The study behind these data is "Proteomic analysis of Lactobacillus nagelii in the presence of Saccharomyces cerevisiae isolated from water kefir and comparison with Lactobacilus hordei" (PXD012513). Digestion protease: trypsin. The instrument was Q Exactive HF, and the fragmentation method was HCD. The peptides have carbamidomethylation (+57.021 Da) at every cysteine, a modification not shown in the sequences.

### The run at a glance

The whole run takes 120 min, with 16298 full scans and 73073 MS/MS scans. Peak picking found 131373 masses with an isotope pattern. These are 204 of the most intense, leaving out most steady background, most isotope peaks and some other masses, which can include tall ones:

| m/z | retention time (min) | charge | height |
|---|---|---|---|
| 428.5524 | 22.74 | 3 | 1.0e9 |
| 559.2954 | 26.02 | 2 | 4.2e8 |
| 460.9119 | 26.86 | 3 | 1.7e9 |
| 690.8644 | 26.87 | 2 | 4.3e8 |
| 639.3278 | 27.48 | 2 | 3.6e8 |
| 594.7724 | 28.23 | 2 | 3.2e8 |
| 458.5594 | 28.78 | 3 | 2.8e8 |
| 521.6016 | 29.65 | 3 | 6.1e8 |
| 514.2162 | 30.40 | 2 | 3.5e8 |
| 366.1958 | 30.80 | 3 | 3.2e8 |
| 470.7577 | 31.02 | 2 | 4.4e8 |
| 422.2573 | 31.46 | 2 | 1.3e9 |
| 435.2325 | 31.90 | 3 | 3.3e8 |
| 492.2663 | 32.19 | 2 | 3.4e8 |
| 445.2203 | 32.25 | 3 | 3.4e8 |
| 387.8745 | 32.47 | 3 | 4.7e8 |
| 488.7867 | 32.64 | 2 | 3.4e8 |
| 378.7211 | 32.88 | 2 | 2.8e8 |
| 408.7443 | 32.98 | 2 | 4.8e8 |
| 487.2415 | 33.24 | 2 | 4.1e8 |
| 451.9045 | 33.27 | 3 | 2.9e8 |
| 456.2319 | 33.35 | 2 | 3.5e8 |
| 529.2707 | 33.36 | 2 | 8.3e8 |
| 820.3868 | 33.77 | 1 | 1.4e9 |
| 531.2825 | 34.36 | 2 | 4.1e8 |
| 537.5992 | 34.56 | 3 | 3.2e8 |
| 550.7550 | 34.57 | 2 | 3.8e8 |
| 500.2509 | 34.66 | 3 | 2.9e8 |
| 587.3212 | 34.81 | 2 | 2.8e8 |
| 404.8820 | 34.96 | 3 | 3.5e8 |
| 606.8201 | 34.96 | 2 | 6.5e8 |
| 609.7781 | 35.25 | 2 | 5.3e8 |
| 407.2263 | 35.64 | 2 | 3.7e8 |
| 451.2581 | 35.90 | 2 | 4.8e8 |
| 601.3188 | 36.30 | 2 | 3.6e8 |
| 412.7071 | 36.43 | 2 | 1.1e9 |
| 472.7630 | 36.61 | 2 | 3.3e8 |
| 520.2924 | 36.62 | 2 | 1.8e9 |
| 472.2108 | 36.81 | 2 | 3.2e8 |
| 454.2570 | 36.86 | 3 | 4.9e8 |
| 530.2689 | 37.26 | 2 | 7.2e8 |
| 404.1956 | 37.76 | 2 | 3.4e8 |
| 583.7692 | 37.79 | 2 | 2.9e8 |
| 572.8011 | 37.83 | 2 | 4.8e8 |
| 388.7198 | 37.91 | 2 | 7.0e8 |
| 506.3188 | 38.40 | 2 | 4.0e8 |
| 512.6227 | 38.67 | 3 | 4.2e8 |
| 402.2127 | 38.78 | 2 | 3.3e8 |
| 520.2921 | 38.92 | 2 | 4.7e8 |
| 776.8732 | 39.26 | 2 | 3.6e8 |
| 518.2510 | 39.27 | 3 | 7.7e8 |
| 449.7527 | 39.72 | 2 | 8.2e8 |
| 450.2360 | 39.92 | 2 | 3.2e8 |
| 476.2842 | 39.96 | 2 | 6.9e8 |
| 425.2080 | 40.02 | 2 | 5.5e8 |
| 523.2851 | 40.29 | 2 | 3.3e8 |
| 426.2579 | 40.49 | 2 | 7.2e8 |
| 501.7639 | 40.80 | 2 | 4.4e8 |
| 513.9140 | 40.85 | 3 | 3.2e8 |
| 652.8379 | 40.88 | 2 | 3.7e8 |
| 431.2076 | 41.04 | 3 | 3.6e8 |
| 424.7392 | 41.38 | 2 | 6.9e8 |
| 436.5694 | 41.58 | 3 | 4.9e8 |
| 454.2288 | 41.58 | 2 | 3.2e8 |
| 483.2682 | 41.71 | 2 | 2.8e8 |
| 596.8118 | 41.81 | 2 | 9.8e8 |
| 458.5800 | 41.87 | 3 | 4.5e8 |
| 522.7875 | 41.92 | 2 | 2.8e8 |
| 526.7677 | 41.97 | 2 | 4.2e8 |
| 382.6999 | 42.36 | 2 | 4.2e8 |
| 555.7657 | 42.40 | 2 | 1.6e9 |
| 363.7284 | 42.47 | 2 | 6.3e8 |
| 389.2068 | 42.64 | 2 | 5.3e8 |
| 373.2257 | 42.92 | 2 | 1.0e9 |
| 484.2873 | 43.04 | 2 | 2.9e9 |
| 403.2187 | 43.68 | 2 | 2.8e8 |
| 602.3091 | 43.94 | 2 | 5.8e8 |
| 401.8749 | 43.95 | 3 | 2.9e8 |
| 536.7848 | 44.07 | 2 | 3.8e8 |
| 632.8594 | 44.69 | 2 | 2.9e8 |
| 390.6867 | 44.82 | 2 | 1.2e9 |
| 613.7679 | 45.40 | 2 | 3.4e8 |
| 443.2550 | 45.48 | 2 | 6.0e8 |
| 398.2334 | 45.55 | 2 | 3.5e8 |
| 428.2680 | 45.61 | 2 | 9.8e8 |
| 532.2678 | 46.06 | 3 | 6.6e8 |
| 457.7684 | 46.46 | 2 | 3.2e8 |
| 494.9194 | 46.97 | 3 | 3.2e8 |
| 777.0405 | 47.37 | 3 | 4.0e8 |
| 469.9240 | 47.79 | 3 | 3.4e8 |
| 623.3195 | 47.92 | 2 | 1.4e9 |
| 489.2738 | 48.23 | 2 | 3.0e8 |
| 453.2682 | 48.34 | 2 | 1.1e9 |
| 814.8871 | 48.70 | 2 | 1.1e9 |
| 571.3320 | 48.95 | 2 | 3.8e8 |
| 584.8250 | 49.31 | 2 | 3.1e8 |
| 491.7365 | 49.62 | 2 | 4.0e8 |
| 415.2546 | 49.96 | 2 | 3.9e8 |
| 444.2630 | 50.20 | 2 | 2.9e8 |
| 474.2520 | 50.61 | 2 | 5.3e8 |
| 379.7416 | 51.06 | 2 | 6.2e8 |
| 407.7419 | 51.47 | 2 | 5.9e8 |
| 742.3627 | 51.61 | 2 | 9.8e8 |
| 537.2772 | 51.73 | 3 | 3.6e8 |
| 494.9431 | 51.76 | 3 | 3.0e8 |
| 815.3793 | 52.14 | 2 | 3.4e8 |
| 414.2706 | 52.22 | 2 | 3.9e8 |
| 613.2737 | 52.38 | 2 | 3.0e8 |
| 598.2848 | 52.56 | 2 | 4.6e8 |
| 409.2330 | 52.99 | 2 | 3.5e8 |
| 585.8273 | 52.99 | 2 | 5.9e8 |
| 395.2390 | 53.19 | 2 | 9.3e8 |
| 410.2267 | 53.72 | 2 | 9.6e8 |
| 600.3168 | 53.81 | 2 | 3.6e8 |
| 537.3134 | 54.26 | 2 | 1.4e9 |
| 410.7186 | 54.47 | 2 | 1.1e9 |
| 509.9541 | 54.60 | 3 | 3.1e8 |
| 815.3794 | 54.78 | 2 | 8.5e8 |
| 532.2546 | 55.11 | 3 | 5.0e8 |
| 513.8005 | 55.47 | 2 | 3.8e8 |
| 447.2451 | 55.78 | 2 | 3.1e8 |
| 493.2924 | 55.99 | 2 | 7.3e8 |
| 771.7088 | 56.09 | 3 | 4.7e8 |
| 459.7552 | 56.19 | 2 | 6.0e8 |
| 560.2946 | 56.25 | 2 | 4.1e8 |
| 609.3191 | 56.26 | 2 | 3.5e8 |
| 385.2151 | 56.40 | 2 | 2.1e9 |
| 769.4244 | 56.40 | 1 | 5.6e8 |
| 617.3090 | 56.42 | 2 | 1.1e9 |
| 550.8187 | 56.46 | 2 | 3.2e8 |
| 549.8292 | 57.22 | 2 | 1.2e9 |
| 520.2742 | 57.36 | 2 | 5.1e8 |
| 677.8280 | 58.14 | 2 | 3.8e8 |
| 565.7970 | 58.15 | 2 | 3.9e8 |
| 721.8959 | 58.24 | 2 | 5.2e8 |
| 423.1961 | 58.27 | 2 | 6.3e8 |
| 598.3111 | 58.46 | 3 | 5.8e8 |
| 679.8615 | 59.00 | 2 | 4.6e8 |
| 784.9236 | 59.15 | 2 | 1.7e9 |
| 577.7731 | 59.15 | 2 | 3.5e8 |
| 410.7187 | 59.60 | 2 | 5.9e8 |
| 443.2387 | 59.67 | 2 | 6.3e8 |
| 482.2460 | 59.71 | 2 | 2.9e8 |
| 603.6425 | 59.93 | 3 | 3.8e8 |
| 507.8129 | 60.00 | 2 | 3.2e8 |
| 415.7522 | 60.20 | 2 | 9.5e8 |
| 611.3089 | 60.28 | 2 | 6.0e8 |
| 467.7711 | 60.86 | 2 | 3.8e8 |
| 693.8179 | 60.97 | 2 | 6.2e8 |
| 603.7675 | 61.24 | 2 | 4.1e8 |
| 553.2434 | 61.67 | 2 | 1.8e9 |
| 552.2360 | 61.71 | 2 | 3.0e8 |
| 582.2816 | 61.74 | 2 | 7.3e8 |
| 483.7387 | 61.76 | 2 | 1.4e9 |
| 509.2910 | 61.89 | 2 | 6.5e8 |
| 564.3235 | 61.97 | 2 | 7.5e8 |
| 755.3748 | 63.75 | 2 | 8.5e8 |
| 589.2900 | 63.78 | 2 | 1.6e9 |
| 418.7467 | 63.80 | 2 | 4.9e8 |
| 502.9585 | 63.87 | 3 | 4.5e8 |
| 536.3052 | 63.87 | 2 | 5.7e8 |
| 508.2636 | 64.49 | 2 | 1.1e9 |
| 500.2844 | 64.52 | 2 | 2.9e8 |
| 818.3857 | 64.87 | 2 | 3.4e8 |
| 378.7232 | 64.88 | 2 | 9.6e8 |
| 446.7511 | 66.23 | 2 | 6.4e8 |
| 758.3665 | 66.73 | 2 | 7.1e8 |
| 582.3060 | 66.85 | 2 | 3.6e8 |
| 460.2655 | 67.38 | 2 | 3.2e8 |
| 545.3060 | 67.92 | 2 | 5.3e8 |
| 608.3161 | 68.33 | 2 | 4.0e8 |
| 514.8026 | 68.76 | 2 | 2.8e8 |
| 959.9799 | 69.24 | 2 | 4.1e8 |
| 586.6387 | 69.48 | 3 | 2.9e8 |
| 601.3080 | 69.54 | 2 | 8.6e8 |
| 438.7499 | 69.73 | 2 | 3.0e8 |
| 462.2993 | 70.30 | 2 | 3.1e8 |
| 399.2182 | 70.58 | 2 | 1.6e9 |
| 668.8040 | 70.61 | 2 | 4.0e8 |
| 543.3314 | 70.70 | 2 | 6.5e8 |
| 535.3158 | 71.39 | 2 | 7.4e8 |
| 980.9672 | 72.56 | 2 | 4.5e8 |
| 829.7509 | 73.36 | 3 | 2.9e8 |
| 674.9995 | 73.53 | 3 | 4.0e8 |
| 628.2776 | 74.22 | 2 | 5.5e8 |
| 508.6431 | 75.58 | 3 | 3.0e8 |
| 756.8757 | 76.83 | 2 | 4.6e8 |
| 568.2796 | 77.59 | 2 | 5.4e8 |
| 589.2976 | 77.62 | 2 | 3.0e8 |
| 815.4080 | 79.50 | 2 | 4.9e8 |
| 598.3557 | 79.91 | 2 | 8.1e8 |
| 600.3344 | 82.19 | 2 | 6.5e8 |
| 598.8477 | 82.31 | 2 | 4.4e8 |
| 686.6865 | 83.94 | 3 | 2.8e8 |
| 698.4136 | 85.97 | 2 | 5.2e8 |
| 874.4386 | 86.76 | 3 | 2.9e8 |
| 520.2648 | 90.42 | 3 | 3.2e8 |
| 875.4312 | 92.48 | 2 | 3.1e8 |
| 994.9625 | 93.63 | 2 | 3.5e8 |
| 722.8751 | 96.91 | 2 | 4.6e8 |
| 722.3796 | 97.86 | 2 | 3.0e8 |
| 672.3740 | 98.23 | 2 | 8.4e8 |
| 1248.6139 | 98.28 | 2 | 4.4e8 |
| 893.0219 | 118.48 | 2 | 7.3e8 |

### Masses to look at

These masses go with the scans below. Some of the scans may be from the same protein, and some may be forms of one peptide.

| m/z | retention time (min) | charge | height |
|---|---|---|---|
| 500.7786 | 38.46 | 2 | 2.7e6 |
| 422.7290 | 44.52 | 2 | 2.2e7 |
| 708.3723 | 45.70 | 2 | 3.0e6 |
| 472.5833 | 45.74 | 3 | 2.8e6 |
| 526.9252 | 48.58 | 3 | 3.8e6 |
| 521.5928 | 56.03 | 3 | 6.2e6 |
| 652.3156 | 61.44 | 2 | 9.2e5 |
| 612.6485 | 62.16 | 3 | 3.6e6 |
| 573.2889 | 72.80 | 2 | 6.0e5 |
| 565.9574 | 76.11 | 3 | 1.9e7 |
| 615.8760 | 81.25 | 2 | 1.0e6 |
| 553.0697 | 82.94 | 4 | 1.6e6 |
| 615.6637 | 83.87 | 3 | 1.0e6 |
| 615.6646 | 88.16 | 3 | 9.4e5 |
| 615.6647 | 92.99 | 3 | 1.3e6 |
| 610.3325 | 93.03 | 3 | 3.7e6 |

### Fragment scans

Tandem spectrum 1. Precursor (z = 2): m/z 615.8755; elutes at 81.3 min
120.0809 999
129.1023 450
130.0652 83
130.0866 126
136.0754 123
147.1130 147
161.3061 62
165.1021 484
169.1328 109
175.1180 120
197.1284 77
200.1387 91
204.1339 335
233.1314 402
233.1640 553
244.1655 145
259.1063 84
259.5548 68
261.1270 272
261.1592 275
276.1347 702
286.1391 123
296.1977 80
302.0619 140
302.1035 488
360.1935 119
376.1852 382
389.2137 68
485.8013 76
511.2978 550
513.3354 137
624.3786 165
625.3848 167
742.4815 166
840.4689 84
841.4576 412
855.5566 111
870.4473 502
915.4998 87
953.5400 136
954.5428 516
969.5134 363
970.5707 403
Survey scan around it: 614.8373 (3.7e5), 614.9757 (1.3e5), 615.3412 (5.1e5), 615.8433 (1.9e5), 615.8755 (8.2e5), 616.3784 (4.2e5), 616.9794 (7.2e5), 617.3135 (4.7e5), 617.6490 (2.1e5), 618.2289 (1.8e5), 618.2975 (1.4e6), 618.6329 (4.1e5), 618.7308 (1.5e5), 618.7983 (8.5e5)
Call: FLDIKTPVLGK (very strong, 99%)
Source protein: Formate--tetrahydrofolate ligase (fhs, A0A3S6QUU8, Liquorilactobacillus hordei)
Marked peaks: 120.0809 (immonium F); 129.1023 (y1-18); 130.0866 (y1-17); 147.1130 (y1); 204.1339 (y2); 233.1640 (a2); 261.1592 (b2); 376.1852 (b3); 485.8013 (y9(2+)); 513.3354 (y5); 742.4815 (y7); 855.5566 (y8)

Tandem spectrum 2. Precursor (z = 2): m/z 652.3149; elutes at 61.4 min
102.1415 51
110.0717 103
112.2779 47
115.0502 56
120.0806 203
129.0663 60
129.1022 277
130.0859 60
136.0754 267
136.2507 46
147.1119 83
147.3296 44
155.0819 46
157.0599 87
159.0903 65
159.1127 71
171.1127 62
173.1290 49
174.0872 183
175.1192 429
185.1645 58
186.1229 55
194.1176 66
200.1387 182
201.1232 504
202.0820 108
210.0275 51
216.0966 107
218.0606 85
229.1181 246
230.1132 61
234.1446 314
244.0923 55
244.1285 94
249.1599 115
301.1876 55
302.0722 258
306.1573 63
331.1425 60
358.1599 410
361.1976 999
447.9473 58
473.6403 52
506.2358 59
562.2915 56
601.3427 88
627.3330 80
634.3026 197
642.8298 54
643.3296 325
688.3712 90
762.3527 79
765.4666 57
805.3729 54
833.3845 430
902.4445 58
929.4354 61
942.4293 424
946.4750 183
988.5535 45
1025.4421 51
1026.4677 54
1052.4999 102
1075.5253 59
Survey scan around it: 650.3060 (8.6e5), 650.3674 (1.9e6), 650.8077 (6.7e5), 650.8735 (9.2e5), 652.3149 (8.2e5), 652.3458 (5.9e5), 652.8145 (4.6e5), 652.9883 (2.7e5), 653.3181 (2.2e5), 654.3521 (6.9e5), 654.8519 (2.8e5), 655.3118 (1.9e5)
Call: DIEIAQQAEMR (strong, 90%)
Source protein: Formate--tetrahydrofolate ligase (fhs, A0A3S6QUU8, Liquorilactobacillus hordei)
Marked peaks: 175.1192 (y1); 201.1232 (a2); 229.1181 (b2); 306.1573 (y2); 358.1599 (b3); 506.2358 (y4); 634.3026 (y5); 762.3527 (y6); 833.3845 (y7); 929.4354 (y8-17); 946.4750 (y8); 1075.5253 (y9)

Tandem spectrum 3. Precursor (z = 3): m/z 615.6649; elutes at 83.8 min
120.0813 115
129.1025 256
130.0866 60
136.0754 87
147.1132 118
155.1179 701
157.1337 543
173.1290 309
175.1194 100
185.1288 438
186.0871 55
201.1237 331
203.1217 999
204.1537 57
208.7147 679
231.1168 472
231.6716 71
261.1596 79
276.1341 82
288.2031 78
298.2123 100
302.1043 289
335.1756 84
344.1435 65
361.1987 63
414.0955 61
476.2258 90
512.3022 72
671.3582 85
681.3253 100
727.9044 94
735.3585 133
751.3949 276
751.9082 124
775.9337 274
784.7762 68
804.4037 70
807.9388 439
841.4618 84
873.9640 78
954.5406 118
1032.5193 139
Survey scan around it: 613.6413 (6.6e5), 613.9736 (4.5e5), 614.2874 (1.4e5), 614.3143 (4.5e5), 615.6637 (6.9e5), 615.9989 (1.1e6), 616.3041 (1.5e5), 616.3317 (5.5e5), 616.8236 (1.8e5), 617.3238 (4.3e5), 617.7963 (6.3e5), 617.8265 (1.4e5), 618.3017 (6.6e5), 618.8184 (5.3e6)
Call: VMIALREPSLGPVM[+15.9949]GMK (strong, 85%)
Source protein: Formate--tetrahydrofolate ligase (fhs, A0A3S6QUU8, Liquorilactobacillus hordei)
Marked peaks: 129.1025 (y1-18); 130.0866 (y1-17); 147.1132 (y1); 203.1217 (a2); 231.1168 (b2); 298.2123 (IAL internal); 335.1756 (y3); 671.3582 (y7-64); 735.3585 (y7); 751.3949 (y14(2+)); 807.9388 (y15(2+)); 1032.5193 (y10)

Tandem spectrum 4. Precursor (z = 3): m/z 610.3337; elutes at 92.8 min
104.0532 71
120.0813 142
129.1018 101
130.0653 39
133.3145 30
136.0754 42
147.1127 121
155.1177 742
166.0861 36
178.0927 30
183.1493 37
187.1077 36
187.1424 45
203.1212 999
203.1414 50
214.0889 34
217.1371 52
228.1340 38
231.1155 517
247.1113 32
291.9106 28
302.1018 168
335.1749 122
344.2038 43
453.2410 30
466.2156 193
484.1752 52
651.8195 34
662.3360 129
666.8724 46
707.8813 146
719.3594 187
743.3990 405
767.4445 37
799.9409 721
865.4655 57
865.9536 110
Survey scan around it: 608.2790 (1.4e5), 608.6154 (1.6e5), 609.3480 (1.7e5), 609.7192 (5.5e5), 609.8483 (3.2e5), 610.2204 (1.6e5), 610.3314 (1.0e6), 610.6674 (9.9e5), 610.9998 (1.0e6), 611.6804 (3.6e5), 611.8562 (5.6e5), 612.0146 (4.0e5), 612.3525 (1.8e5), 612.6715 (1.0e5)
Compared with scan 3, this peptide measures about 15.99 Da lighter. Recurring here: scan 3's b2, y1 and y3. Moved by the same mass, divided by the ion's charge: that scan's y7 to 719.3594, y14(2+) to 743.3990, y15(2+) to 799.9409.
Call: VMIALREPSLGPVMGMK (very strong, 99%)
Source protein: Formate--tetrahydrofolate ligase (fhs, A0A3S6QUU8, Liquorilactobacillus hordei)
Marked peaks: 104.0532 (immonium M); 129.1018 (y1-18); 147.1127 (y1); 203.1212 (a2); 231.1155 (b2); 335.1749 (y3); 344.2038 (b3); 466.2156 (y4); 662.3360 (y6); 707.8813 (y13(2+)); 719.3594 (y7); 743.3990 (y14(2+)); 799.9409 (y15(2+)); 865.4655 (y16(2+))

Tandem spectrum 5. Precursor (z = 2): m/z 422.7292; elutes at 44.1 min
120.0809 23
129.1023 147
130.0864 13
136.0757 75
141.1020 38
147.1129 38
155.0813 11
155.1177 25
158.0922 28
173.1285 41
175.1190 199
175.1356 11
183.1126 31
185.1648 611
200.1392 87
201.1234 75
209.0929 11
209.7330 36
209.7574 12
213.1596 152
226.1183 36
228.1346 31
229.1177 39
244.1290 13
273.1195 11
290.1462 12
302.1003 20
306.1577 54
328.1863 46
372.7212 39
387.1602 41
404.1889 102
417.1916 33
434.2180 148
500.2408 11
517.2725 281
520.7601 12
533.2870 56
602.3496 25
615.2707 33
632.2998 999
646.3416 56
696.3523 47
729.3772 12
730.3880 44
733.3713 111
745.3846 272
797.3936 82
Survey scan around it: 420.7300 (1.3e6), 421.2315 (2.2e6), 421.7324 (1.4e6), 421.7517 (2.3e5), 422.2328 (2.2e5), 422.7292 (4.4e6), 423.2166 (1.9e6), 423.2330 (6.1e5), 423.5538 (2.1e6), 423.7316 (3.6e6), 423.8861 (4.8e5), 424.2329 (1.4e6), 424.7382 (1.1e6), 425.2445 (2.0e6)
Call: VLDINDR (very strong, 99%)
Source protein: Formate--tetrahydrofolate ligase (fhs, A0A3S6QUU8, Liquorilactobacillus hordei)
Marked peaks: 158.0922 (y1-17); 175.1190 (y1); 185.1648 (a2); 200.1392 (IN-28 internal); 201.1234 (LD-28 internal); 213.1596 (b2); 228.1346 (IN internal); 229.1177 (LD internal); 273.1195 (y2-17); 290.1462 (y2); 328.1863 (b3); 387.1602 (y3-17); 404.1889 (y3); 517.2725 (y4); 615.2707 (y5-17); 632.2998 (y5); 745.3846 (y6)

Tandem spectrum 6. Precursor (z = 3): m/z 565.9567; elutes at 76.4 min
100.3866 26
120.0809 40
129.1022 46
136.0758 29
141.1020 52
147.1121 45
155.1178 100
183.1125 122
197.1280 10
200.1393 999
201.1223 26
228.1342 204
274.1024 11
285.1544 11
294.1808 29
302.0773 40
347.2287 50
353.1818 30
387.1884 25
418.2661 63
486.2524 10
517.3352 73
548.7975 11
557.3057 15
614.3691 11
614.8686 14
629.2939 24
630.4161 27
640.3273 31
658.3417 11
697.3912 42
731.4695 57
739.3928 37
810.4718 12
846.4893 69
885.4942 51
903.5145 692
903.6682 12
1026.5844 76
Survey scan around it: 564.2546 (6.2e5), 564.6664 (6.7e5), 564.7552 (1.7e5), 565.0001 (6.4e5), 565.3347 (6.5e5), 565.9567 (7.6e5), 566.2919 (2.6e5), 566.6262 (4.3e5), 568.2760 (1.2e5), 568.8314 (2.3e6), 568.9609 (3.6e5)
Call: VGLKPSDIEQYGDFK (strong, 90%)
Source protein: Formate--tetrahydrofolate ligase (fhs, A0A3S6QUU8, Liquorilactobacillus hordei)
Marked peaks: 120.0809 (immonium F); 129.1022 (a2); 136.0758 (immonium Y); 147.1121 (y1); 294.1808 (y2); 629.2939 (y5); 697.3912 (b7); 810.4718 (b8)

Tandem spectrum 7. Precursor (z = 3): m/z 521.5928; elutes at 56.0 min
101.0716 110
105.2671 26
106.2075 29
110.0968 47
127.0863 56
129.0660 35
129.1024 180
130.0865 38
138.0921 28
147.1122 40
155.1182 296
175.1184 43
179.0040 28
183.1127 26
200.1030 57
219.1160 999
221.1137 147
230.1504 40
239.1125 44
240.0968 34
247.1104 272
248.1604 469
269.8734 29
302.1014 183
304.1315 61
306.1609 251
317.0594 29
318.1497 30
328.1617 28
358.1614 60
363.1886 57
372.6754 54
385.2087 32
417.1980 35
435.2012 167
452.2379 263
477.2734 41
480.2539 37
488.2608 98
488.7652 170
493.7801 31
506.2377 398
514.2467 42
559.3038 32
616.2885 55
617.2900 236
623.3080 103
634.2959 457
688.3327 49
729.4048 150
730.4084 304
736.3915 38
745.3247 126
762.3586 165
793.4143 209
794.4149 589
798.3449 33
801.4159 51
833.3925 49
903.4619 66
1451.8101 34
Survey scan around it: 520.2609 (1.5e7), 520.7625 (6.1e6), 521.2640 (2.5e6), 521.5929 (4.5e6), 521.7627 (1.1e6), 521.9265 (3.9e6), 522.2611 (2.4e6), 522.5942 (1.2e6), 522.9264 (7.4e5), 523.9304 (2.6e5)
Relative to scan 2, this peptide measures about 259.14 Da heavier. The peaks in common include that scan's y1, y2, y4, y5, y6 and y7. Moved by the same mass: scan 2's b3 to 617.2900 (b5 here).
Call: MKDIEIAQQAEMR (very strong, 99%)
Source protein: Formate--tetrahydrofolate ligase (fhs, A0A3S6QUU8, Liquorilactobacillus hordei)
Marked peaks: 101.0716 (immonium Q); 175.1184 (y1); 306.1609 (y2); 328.1617 (AQQ internal); 358.1614 (DIE internal); 372.6754 (y6-18(2+)); 417.1980 (y7(2+)); 435.2012 (y3); 506.2377 (y4); 616.2885 (y5-18); 617.2900 (b5); 634.2959 (y5); 745.3247 (y6-17); 762.3586 (y6); 801.4159 (b7); 833.3925 (y7)
Likely co-fragmented peptide: M[+15.9949]VGIM[+15.9949]LDTK (2+, m/z 520.26): 147.1122 (y1); 247.1104 (b2); 248.1604 (y2); 304.1315 (b3); 363.1886 (y3); 623.3080 (y5); 736.3915 (y6); 793.4143 (y7)

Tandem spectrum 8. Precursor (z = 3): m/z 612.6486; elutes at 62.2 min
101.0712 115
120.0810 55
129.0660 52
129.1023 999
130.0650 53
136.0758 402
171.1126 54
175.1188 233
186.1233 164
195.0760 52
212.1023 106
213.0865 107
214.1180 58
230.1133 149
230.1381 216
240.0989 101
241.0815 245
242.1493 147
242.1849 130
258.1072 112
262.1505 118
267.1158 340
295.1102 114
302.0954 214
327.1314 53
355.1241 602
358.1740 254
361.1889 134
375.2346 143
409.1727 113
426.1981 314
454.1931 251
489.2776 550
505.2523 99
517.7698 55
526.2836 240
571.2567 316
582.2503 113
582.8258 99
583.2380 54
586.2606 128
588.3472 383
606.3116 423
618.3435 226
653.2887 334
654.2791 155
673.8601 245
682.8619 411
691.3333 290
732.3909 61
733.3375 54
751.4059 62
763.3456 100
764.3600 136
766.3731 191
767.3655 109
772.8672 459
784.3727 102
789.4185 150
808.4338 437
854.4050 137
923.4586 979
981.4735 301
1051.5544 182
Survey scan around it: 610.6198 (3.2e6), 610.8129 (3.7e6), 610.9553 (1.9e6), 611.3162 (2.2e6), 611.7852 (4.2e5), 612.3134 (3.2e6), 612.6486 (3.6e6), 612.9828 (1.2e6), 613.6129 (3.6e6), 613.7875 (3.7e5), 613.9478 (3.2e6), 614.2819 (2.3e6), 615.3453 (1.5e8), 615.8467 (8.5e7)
Call: QENVEALKN[+0.9840]GYVNLSR via the M+1 peak (strong, 90%)
Source protein: Formate--tetrahydrofolate ligase (fhs, A0A3S6QUU8, Liquorilactobacillus hordei)
Marked peaks: 101.0712 (a1); 136.0758 (immonium Y); 175.1188 (y1); 186.1233 (NV-28 internal); 214.1180 (NV internal); 230.1133 (a2); 240.0989 (b2-18); 241.0815 (b2-17); 242.1849 (LK internal); 258.1072 (b2); 262.1505 (y2); 355.1241 (b3-17); 375.2346 (y3); 454.1931 (b4-17); 489.2776 (y4); 505.2523 (b9-18(2+)); 517.7698 (y9-17(2+)); 526.2836 (y9(2+)); 582.2503 (b5-18); 582.8258 (y10(2+)); 583.2380 (b5-17); 588.3472 (y5); 606.3116 (precursor-18(3+)); 618.3435 (y11(2+)); 653.2887 (b6-18); 654.2791 (b6-17); 673.8601 (y12-18(2+)); 682.8619 (y12(2+)); 732.3909 (y13(2+)); 751.4059 (y6); 766.3731 (b7-18); 767.3655 (b7-17); 789.4185 (y14(2+)); 808.4338 (y7); 923.4586 (y8); 1051.5544 (y9)

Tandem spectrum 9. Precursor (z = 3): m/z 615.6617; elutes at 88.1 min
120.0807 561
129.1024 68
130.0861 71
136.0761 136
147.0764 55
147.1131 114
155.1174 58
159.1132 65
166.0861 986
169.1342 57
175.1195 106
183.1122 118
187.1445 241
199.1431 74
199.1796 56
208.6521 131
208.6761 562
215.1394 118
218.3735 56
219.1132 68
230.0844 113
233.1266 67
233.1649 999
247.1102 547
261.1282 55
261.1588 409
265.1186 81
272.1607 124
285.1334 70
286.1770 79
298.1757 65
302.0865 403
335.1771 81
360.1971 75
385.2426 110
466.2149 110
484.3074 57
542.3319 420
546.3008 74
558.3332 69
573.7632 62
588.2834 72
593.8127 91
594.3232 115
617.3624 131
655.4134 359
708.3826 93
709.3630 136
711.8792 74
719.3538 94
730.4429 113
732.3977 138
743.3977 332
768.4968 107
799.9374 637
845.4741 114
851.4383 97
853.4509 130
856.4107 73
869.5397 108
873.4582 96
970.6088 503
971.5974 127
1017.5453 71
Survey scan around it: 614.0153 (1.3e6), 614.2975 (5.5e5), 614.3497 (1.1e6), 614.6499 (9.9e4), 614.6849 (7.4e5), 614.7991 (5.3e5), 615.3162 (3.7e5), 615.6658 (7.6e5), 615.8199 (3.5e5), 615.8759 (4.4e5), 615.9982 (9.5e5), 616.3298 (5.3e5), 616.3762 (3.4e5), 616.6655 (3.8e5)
Relative to scan 4, the neutral mass is about 15.98 Da heavier. Recurring here: that scan's y1, y3, y4, y7, y14(2+) and y15(2+). Shifted by that mass, divided by the ion's charge: that scan's b3 to 360.1971, y16(2+) to 873.4582.
Call: VM[+15.9949]IALREPSLGPVMGMK (strong, 90%)
Source protein: Formate--tetrahydrofolate ligase (fhs, A0A3S6QUU8, Liquorilactobacillus hordei)
Marked peaks: 129.1024 (y1-18); 130.0861 (y1-17); 147.1131 (y1); 183.1122 (b2-64); 219.1132 (a2); 247.1102 (b2); 261.1282 (y2-17); 335.1771 (y3); 360.1971 (b3); 466.2149 (y4); 719.3538 (y7); 743.3977 (y14(2+)); 799.9374 (y15(2+)); 873.4582 (y16(2+))

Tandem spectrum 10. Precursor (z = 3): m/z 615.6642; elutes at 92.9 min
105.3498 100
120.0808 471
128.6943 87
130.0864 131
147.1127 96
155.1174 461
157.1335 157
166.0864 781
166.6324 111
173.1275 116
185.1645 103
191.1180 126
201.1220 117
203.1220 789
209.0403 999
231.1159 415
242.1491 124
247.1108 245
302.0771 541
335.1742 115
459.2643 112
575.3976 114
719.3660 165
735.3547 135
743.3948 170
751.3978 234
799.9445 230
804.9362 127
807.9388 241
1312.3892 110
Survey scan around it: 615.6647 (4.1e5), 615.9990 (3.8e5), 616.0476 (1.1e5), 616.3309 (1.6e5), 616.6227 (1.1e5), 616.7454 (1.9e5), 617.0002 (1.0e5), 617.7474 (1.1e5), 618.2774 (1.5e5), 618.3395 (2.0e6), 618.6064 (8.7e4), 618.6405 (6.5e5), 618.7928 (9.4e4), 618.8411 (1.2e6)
Same precursor as scan 3, but 9 min later. The peaks in common include scan 3's b2, y1, y3, y7, y14(2+) and y15(2+).
Call: VMIALREPSLGPVM[+15.9949]GMK (strong, 85%)
Source protein: Formate--tetrahydrofolate ligase (fhs, A0A3S6QUU8, Liquorilactobacillus hordei)
Marked peaks: 130.0864 (y1-17); 147.1127 (y1); 203.1220 (a2); 231.1159 (b2); 335.1742 (y3); 735.3547 (y7); 751.3978 (y14(2+)); 807.9388 (y15(2+))

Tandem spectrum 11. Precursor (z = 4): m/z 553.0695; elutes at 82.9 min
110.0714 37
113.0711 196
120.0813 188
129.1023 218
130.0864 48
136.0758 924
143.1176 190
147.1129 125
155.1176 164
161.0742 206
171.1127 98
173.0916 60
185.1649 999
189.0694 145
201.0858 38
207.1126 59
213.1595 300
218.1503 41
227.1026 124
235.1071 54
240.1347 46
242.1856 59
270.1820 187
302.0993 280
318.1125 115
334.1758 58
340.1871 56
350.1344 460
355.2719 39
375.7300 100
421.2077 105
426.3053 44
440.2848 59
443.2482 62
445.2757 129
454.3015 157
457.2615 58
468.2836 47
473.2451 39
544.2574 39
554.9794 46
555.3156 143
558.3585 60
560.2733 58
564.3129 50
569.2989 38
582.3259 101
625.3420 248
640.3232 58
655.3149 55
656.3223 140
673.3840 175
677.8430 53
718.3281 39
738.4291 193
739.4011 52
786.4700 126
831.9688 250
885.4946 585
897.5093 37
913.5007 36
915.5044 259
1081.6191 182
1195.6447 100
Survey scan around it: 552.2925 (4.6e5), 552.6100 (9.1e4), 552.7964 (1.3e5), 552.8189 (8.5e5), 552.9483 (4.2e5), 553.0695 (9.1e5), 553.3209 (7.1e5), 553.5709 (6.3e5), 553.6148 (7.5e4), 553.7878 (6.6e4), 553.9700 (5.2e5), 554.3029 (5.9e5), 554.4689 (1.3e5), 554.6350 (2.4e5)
Call: IIEDNKLGLVVNDLNEAVIK (very weak, 30%)
Marked peaks: 129.1023 (y1-18); 130.0864 (y1-17); 147.1129 (y1); 242.1856 (y2-18); 673.3840 (y6); 786.4700 (y7); 1195.6447 (y11-18)

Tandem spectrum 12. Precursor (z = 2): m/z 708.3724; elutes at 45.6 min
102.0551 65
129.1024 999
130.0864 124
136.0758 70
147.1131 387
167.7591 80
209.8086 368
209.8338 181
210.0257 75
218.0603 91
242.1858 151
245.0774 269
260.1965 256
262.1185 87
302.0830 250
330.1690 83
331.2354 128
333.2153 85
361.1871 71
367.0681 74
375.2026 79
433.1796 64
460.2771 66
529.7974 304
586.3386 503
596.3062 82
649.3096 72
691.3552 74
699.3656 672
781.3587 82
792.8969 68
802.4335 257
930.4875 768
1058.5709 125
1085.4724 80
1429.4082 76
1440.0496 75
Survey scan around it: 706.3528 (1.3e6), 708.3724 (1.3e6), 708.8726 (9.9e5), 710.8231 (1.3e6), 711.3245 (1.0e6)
Call: EDLKQENVEALK (very strong, 99%)
Source protein: Formate--tetrahydrofolate ligase (fhs, A0A3S6QUU8, Liquorilactobacillus hordei)
Marked peaks: 102.0551 (a1); 129.1024 (y1-18); 130.0864 (y1-17); 147.1131 (y1); 242.1858 (y2-18); 245.0774 (b2); 260.1965 (y2); 330.1690 (a3); 331.2354 (y3); 460.2771 (y4); 529.7974 (y9(2+)); 586.3386 (y10(2+)); 596.3062 (b5-18); 699.3656 (precursor-18(2+)); 802.4335 (y7); 930.4875 (y8)

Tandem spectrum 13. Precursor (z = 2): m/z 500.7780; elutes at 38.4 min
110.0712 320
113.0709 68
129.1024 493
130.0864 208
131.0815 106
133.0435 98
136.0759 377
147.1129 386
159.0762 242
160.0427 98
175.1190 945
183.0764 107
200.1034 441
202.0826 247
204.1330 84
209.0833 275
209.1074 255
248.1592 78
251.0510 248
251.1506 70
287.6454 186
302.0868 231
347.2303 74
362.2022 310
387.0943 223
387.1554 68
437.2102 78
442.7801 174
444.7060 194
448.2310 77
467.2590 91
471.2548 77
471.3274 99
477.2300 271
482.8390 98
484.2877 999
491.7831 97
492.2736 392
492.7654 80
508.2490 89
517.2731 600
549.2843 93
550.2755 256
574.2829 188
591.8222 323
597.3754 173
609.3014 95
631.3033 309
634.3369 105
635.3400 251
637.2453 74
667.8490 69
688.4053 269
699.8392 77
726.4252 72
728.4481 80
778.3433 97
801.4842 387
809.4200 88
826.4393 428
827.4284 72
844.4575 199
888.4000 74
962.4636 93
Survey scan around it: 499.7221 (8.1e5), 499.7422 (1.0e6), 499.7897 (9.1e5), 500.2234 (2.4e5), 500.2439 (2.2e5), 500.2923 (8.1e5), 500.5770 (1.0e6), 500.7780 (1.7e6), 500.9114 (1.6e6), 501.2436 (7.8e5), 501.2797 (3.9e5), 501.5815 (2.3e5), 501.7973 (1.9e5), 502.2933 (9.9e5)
Against scan 5, this peptide measures about 156.10 Da heavier. Recurring here: scan 5's y1 and y4. Moved by the same mass: that scan's b3 to 484.2877 (b4 here).
Call: RVLDINDR (strong, 90%)
Source protein: Formate--tetrahydrofolate ligase (fhs, A0A3S6QUU8, Liquorilactobacillus hordei)
Marked peaks: 175.1190 (y1); 467.2590 (b4-17); 484.2877 (b4); 492.2736 (precursor-17(2+)); 517.2731 (y4); 597.3754 (b5); 809.4200 (b7-17); 826.4393 (b7); 827.4284 (y7-17); 844.4575 (y7)

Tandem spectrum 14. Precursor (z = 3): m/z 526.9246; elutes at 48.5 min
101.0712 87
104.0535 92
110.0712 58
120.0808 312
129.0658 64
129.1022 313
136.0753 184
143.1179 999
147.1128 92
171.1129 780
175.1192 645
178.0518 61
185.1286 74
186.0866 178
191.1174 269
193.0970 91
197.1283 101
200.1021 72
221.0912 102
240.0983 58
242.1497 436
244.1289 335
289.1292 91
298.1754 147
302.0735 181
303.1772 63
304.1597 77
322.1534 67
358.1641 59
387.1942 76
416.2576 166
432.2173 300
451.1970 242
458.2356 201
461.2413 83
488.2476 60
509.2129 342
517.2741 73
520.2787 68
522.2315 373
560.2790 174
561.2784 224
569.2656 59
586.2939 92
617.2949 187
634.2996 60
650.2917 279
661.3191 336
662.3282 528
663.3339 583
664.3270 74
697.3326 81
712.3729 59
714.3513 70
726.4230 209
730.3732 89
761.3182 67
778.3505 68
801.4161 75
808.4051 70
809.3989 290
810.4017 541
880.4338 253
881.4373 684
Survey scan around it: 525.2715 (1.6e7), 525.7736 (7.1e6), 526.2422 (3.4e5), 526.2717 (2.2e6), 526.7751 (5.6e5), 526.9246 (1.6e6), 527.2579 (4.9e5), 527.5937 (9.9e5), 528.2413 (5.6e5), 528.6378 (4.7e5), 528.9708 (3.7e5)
Compared with scan 7, this peptide measures about 16.00 Da heavier. Shared peaks include that scan's b5, b7 and y1. Moved by the same mass: scan 7's y2 to 322.1534, y3 to 451.1970, y4 to 522.2315, y5 to 650.2917, y6 to 778.3505.
Call: MKDIEIAQQAEM[+15.9949]R (very strong, 99%)
Source protein: Formate--tetrahydrofolate ligase (fhs, A0A3S6QUU8, Liquorilactobacillus hordei)
Marked peaks: 101.0712 (immonium Q); 104.0535 (immonium M); 175.1192 (y1); 322.1534 (y2); 451.1970 (y3); 458.2356 (y4-64); 488.2476 (b4); 522.2315 (y4); 586.2939 (y5-64); 617.2949 (b5); 650.2917 (y5); 712.3729 (b6-18); 714.3513 (y6-64); 730.3732 (b6); 761.3182 (y6-17); 778.3505 (y6); 801.4161 (b7)

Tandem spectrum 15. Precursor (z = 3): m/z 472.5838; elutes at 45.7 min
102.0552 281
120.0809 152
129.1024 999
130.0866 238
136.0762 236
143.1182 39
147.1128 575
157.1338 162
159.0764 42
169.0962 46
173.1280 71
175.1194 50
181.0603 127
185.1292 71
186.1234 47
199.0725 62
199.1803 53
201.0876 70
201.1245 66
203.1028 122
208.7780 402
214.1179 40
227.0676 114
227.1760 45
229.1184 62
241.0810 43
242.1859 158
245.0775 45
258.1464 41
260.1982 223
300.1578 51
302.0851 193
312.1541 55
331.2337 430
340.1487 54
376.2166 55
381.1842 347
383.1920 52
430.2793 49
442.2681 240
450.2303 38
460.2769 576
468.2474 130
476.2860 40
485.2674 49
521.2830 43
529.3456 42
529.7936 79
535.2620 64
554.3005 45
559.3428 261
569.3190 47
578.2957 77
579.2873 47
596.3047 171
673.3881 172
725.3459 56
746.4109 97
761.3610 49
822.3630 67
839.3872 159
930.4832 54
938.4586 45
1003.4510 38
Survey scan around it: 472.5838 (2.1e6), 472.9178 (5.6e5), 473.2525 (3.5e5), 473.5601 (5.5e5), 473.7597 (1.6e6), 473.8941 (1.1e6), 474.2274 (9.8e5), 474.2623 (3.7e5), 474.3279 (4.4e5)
Same neutral mass as scan 12, at another charge and at about the same time. The peaks in common include that scan's b2, y1, y2, y3, y4, y8 and y9(2+).
Call: EDLKQENVEALK (very strong, 99%)
Source protein: Formate--tetrahydrofolate ligase (fhs, A0A3S6QUU8, Liquorilactobacillus hordei)
Marked peaks: 102.0552 (a1); 129.1024 (y1-18); 130.0866 (y1-17); 147.1128 (y1); 157.1338 (AL-28 internal); 185.1292 (AL internal); 186.1234 (NV-28 internal); 201.0876 (EA internal); 201.1245 (DL-28 internal); 214.1179 (NV internal); 227.0676 (b2-18); 229.1184 (DL internal); 242.1859 (y2-18); 245.0775 (b2); 260.1982 (y2); 300.1578 (VEA internal); 331.2337 (y3); 340.1487 (b3-18); 442.2681 (y4-18); 460.2769 (y4); 468.2474 (b4-18); 521.2830 (y9-17(2+)); 529.7936 (y9(2+)); 559.3428 (y5); 596.3047 (b5-18); 673.3881 (y6); 725.3459 (b6-18); 839.3872 (b7-18); 930.4832 (y8); 938.4586 (b8-18)

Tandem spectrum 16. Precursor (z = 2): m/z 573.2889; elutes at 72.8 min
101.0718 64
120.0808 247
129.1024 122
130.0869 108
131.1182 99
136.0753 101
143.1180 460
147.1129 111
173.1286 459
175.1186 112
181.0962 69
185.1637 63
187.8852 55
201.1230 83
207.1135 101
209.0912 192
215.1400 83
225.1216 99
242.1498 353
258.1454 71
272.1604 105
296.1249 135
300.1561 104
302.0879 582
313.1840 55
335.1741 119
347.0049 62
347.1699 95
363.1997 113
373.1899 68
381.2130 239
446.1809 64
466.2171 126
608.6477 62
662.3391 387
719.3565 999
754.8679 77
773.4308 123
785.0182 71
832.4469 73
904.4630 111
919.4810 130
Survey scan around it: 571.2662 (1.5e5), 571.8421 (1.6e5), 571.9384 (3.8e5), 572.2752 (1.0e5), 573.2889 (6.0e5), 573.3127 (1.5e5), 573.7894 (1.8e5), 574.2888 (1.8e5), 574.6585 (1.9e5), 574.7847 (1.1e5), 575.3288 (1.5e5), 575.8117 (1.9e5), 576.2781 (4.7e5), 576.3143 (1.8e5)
Compared with scan 4, this peptide measures about 683.42 Da lighter. The peaks in common include that scan's y1, y3, y4, y6 and y7.
Call: EPSLGPVMGMK (very strong, 99%)
Source protein: Formate--tetrahydrofolate ligase (fhs, A0A3S6QUU8, Liquorilactobacillus hordei)
Marked peaks: 129.1024 (y1-18); 130.0869 (y1-17); 147.1129 (y1); 209.0912 (b2-18); 258.1454 (SLG internal); 296.1249 (b3-18); 335.1741 (y3); 466.2171 (y4); 662.3391 (y6); 719.3565 (y7); 832.4469 (y8); 919.4810 (y9)

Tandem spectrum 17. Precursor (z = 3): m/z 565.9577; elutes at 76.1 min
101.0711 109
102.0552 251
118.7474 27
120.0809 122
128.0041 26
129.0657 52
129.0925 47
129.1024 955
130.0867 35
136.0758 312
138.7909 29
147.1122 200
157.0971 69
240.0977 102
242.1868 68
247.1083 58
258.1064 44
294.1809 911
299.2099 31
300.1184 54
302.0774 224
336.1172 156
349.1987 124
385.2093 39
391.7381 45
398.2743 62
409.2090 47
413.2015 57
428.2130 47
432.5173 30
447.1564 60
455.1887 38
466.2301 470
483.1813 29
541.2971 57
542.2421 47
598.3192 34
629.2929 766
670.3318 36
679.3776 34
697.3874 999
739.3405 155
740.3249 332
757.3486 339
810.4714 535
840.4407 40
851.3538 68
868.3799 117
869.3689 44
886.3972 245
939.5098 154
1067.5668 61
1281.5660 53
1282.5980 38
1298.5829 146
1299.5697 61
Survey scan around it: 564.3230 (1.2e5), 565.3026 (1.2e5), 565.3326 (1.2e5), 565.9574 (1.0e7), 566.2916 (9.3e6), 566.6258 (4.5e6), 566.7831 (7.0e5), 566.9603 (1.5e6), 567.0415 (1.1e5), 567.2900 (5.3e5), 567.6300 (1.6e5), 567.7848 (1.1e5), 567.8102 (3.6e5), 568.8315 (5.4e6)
Same precursor as scan 6 and at about the same time. Shared peaks include that scan's b7, b8, y1, y2 and y5.
Call: VGLKPSDIEQYGDFK (very strong, 99%)
Source protein: Formate--tetrahydrofolate ligase (fhs, A0A3S6QUU8, Liquorilactobacillus hordei)
Marked peaks: 101.0711 (immonium Q); 102.0552 (immonium E); 120.0809 (immonium F); 129.1024 (a2); 130.0867 (y1-17); 136.0758 (immonium Y); 147.1122 (y1); 157.0971 (b2); 240.0977 (EQ-18 internal); 242.1868 (a3); 258.1064 (EQ internal); 294.1809 (y2); 299.2099 (GLK internal); 300.1184 (PSD internal); 336.1172 (YGD internal); 349.1987 (b7(2+)); 398.2743 (b4); 409.2090 (y3); 413.2015 (PSDI internal); 428.2130 (KPSD internal); 466.2301 (y4); 542.2421 (PSDIE internal); 629.2929 (y5); 679.3776 (b7-18); 697.3874 (b7); 739.3405 (y6-18); 740.3249 (y6-17); 757.3486 (y6); 810.4714 (b8); 868.3799 (y7-18); 869.3689 (y7-17); 886.3972 (y7); 939.5098 (b9); 1067.5668 (b10); 1281.5660 (y11-17); 1298.5829 (y11)

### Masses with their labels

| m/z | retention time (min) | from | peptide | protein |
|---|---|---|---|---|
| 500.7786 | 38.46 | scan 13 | RVLDINDR | fhs |
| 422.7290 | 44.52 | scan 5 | VLDINDR | fhs |
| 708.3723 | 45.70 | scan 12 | EDLKQENVEALK | fhs |
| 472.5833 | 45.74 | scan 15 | EDLKQENVEALK | fhs |
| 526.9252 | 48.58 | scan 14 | MKDIEIAQQAEM[+15.9949]R | fhs |
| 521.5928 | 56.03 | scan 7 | MKDIEIAQQAEMR | fhs |
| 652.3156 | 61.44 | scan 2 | DIEIAQQAEMR | fhs |
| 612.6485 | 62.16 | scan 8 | QENVEALKN[+0.9840]GYVNLSR via the M+1 peak | fhs |
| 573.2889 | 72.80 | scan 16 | EPSLGPVMGMK | fhs |
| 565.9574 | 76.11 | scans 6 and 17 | VGLKPSDIEQYGDFK | fhs |
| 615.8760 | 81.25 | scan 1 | FLDIKTPVLGK | fhs |
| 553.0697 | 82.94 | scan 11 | IIEDNKLGLVVNDLNEAVIK (only a guess) | - |
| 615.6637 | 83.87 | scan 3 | VMIALREPSLGPVM[+15.9949]GMK | fhs |
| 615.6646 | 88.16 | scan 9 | VM[+15.9949]IALREPSLGPVMGMK | fhs |
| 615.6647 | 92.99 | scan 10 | VMIALREPSLGPVM[+15.9949]GMK | fhs |
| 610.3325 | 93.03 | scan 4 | VMIALREPSLGPVMGMK | fhs |

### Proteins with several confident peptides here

- Scans 1, 2, 3, 4, 5, 6, 7, 8, 9, 10, 12, 13, 14, 15, 16 and 17: 10 peptides of Formate--tetrahydrofolate ligase (fhs, A0A3S6QUU8, Liquorilactobacillus hordei). These scans cover residues 1-13, 22-36, 86-102, 162-169, 307-317 and 340-359 of its 552 residues.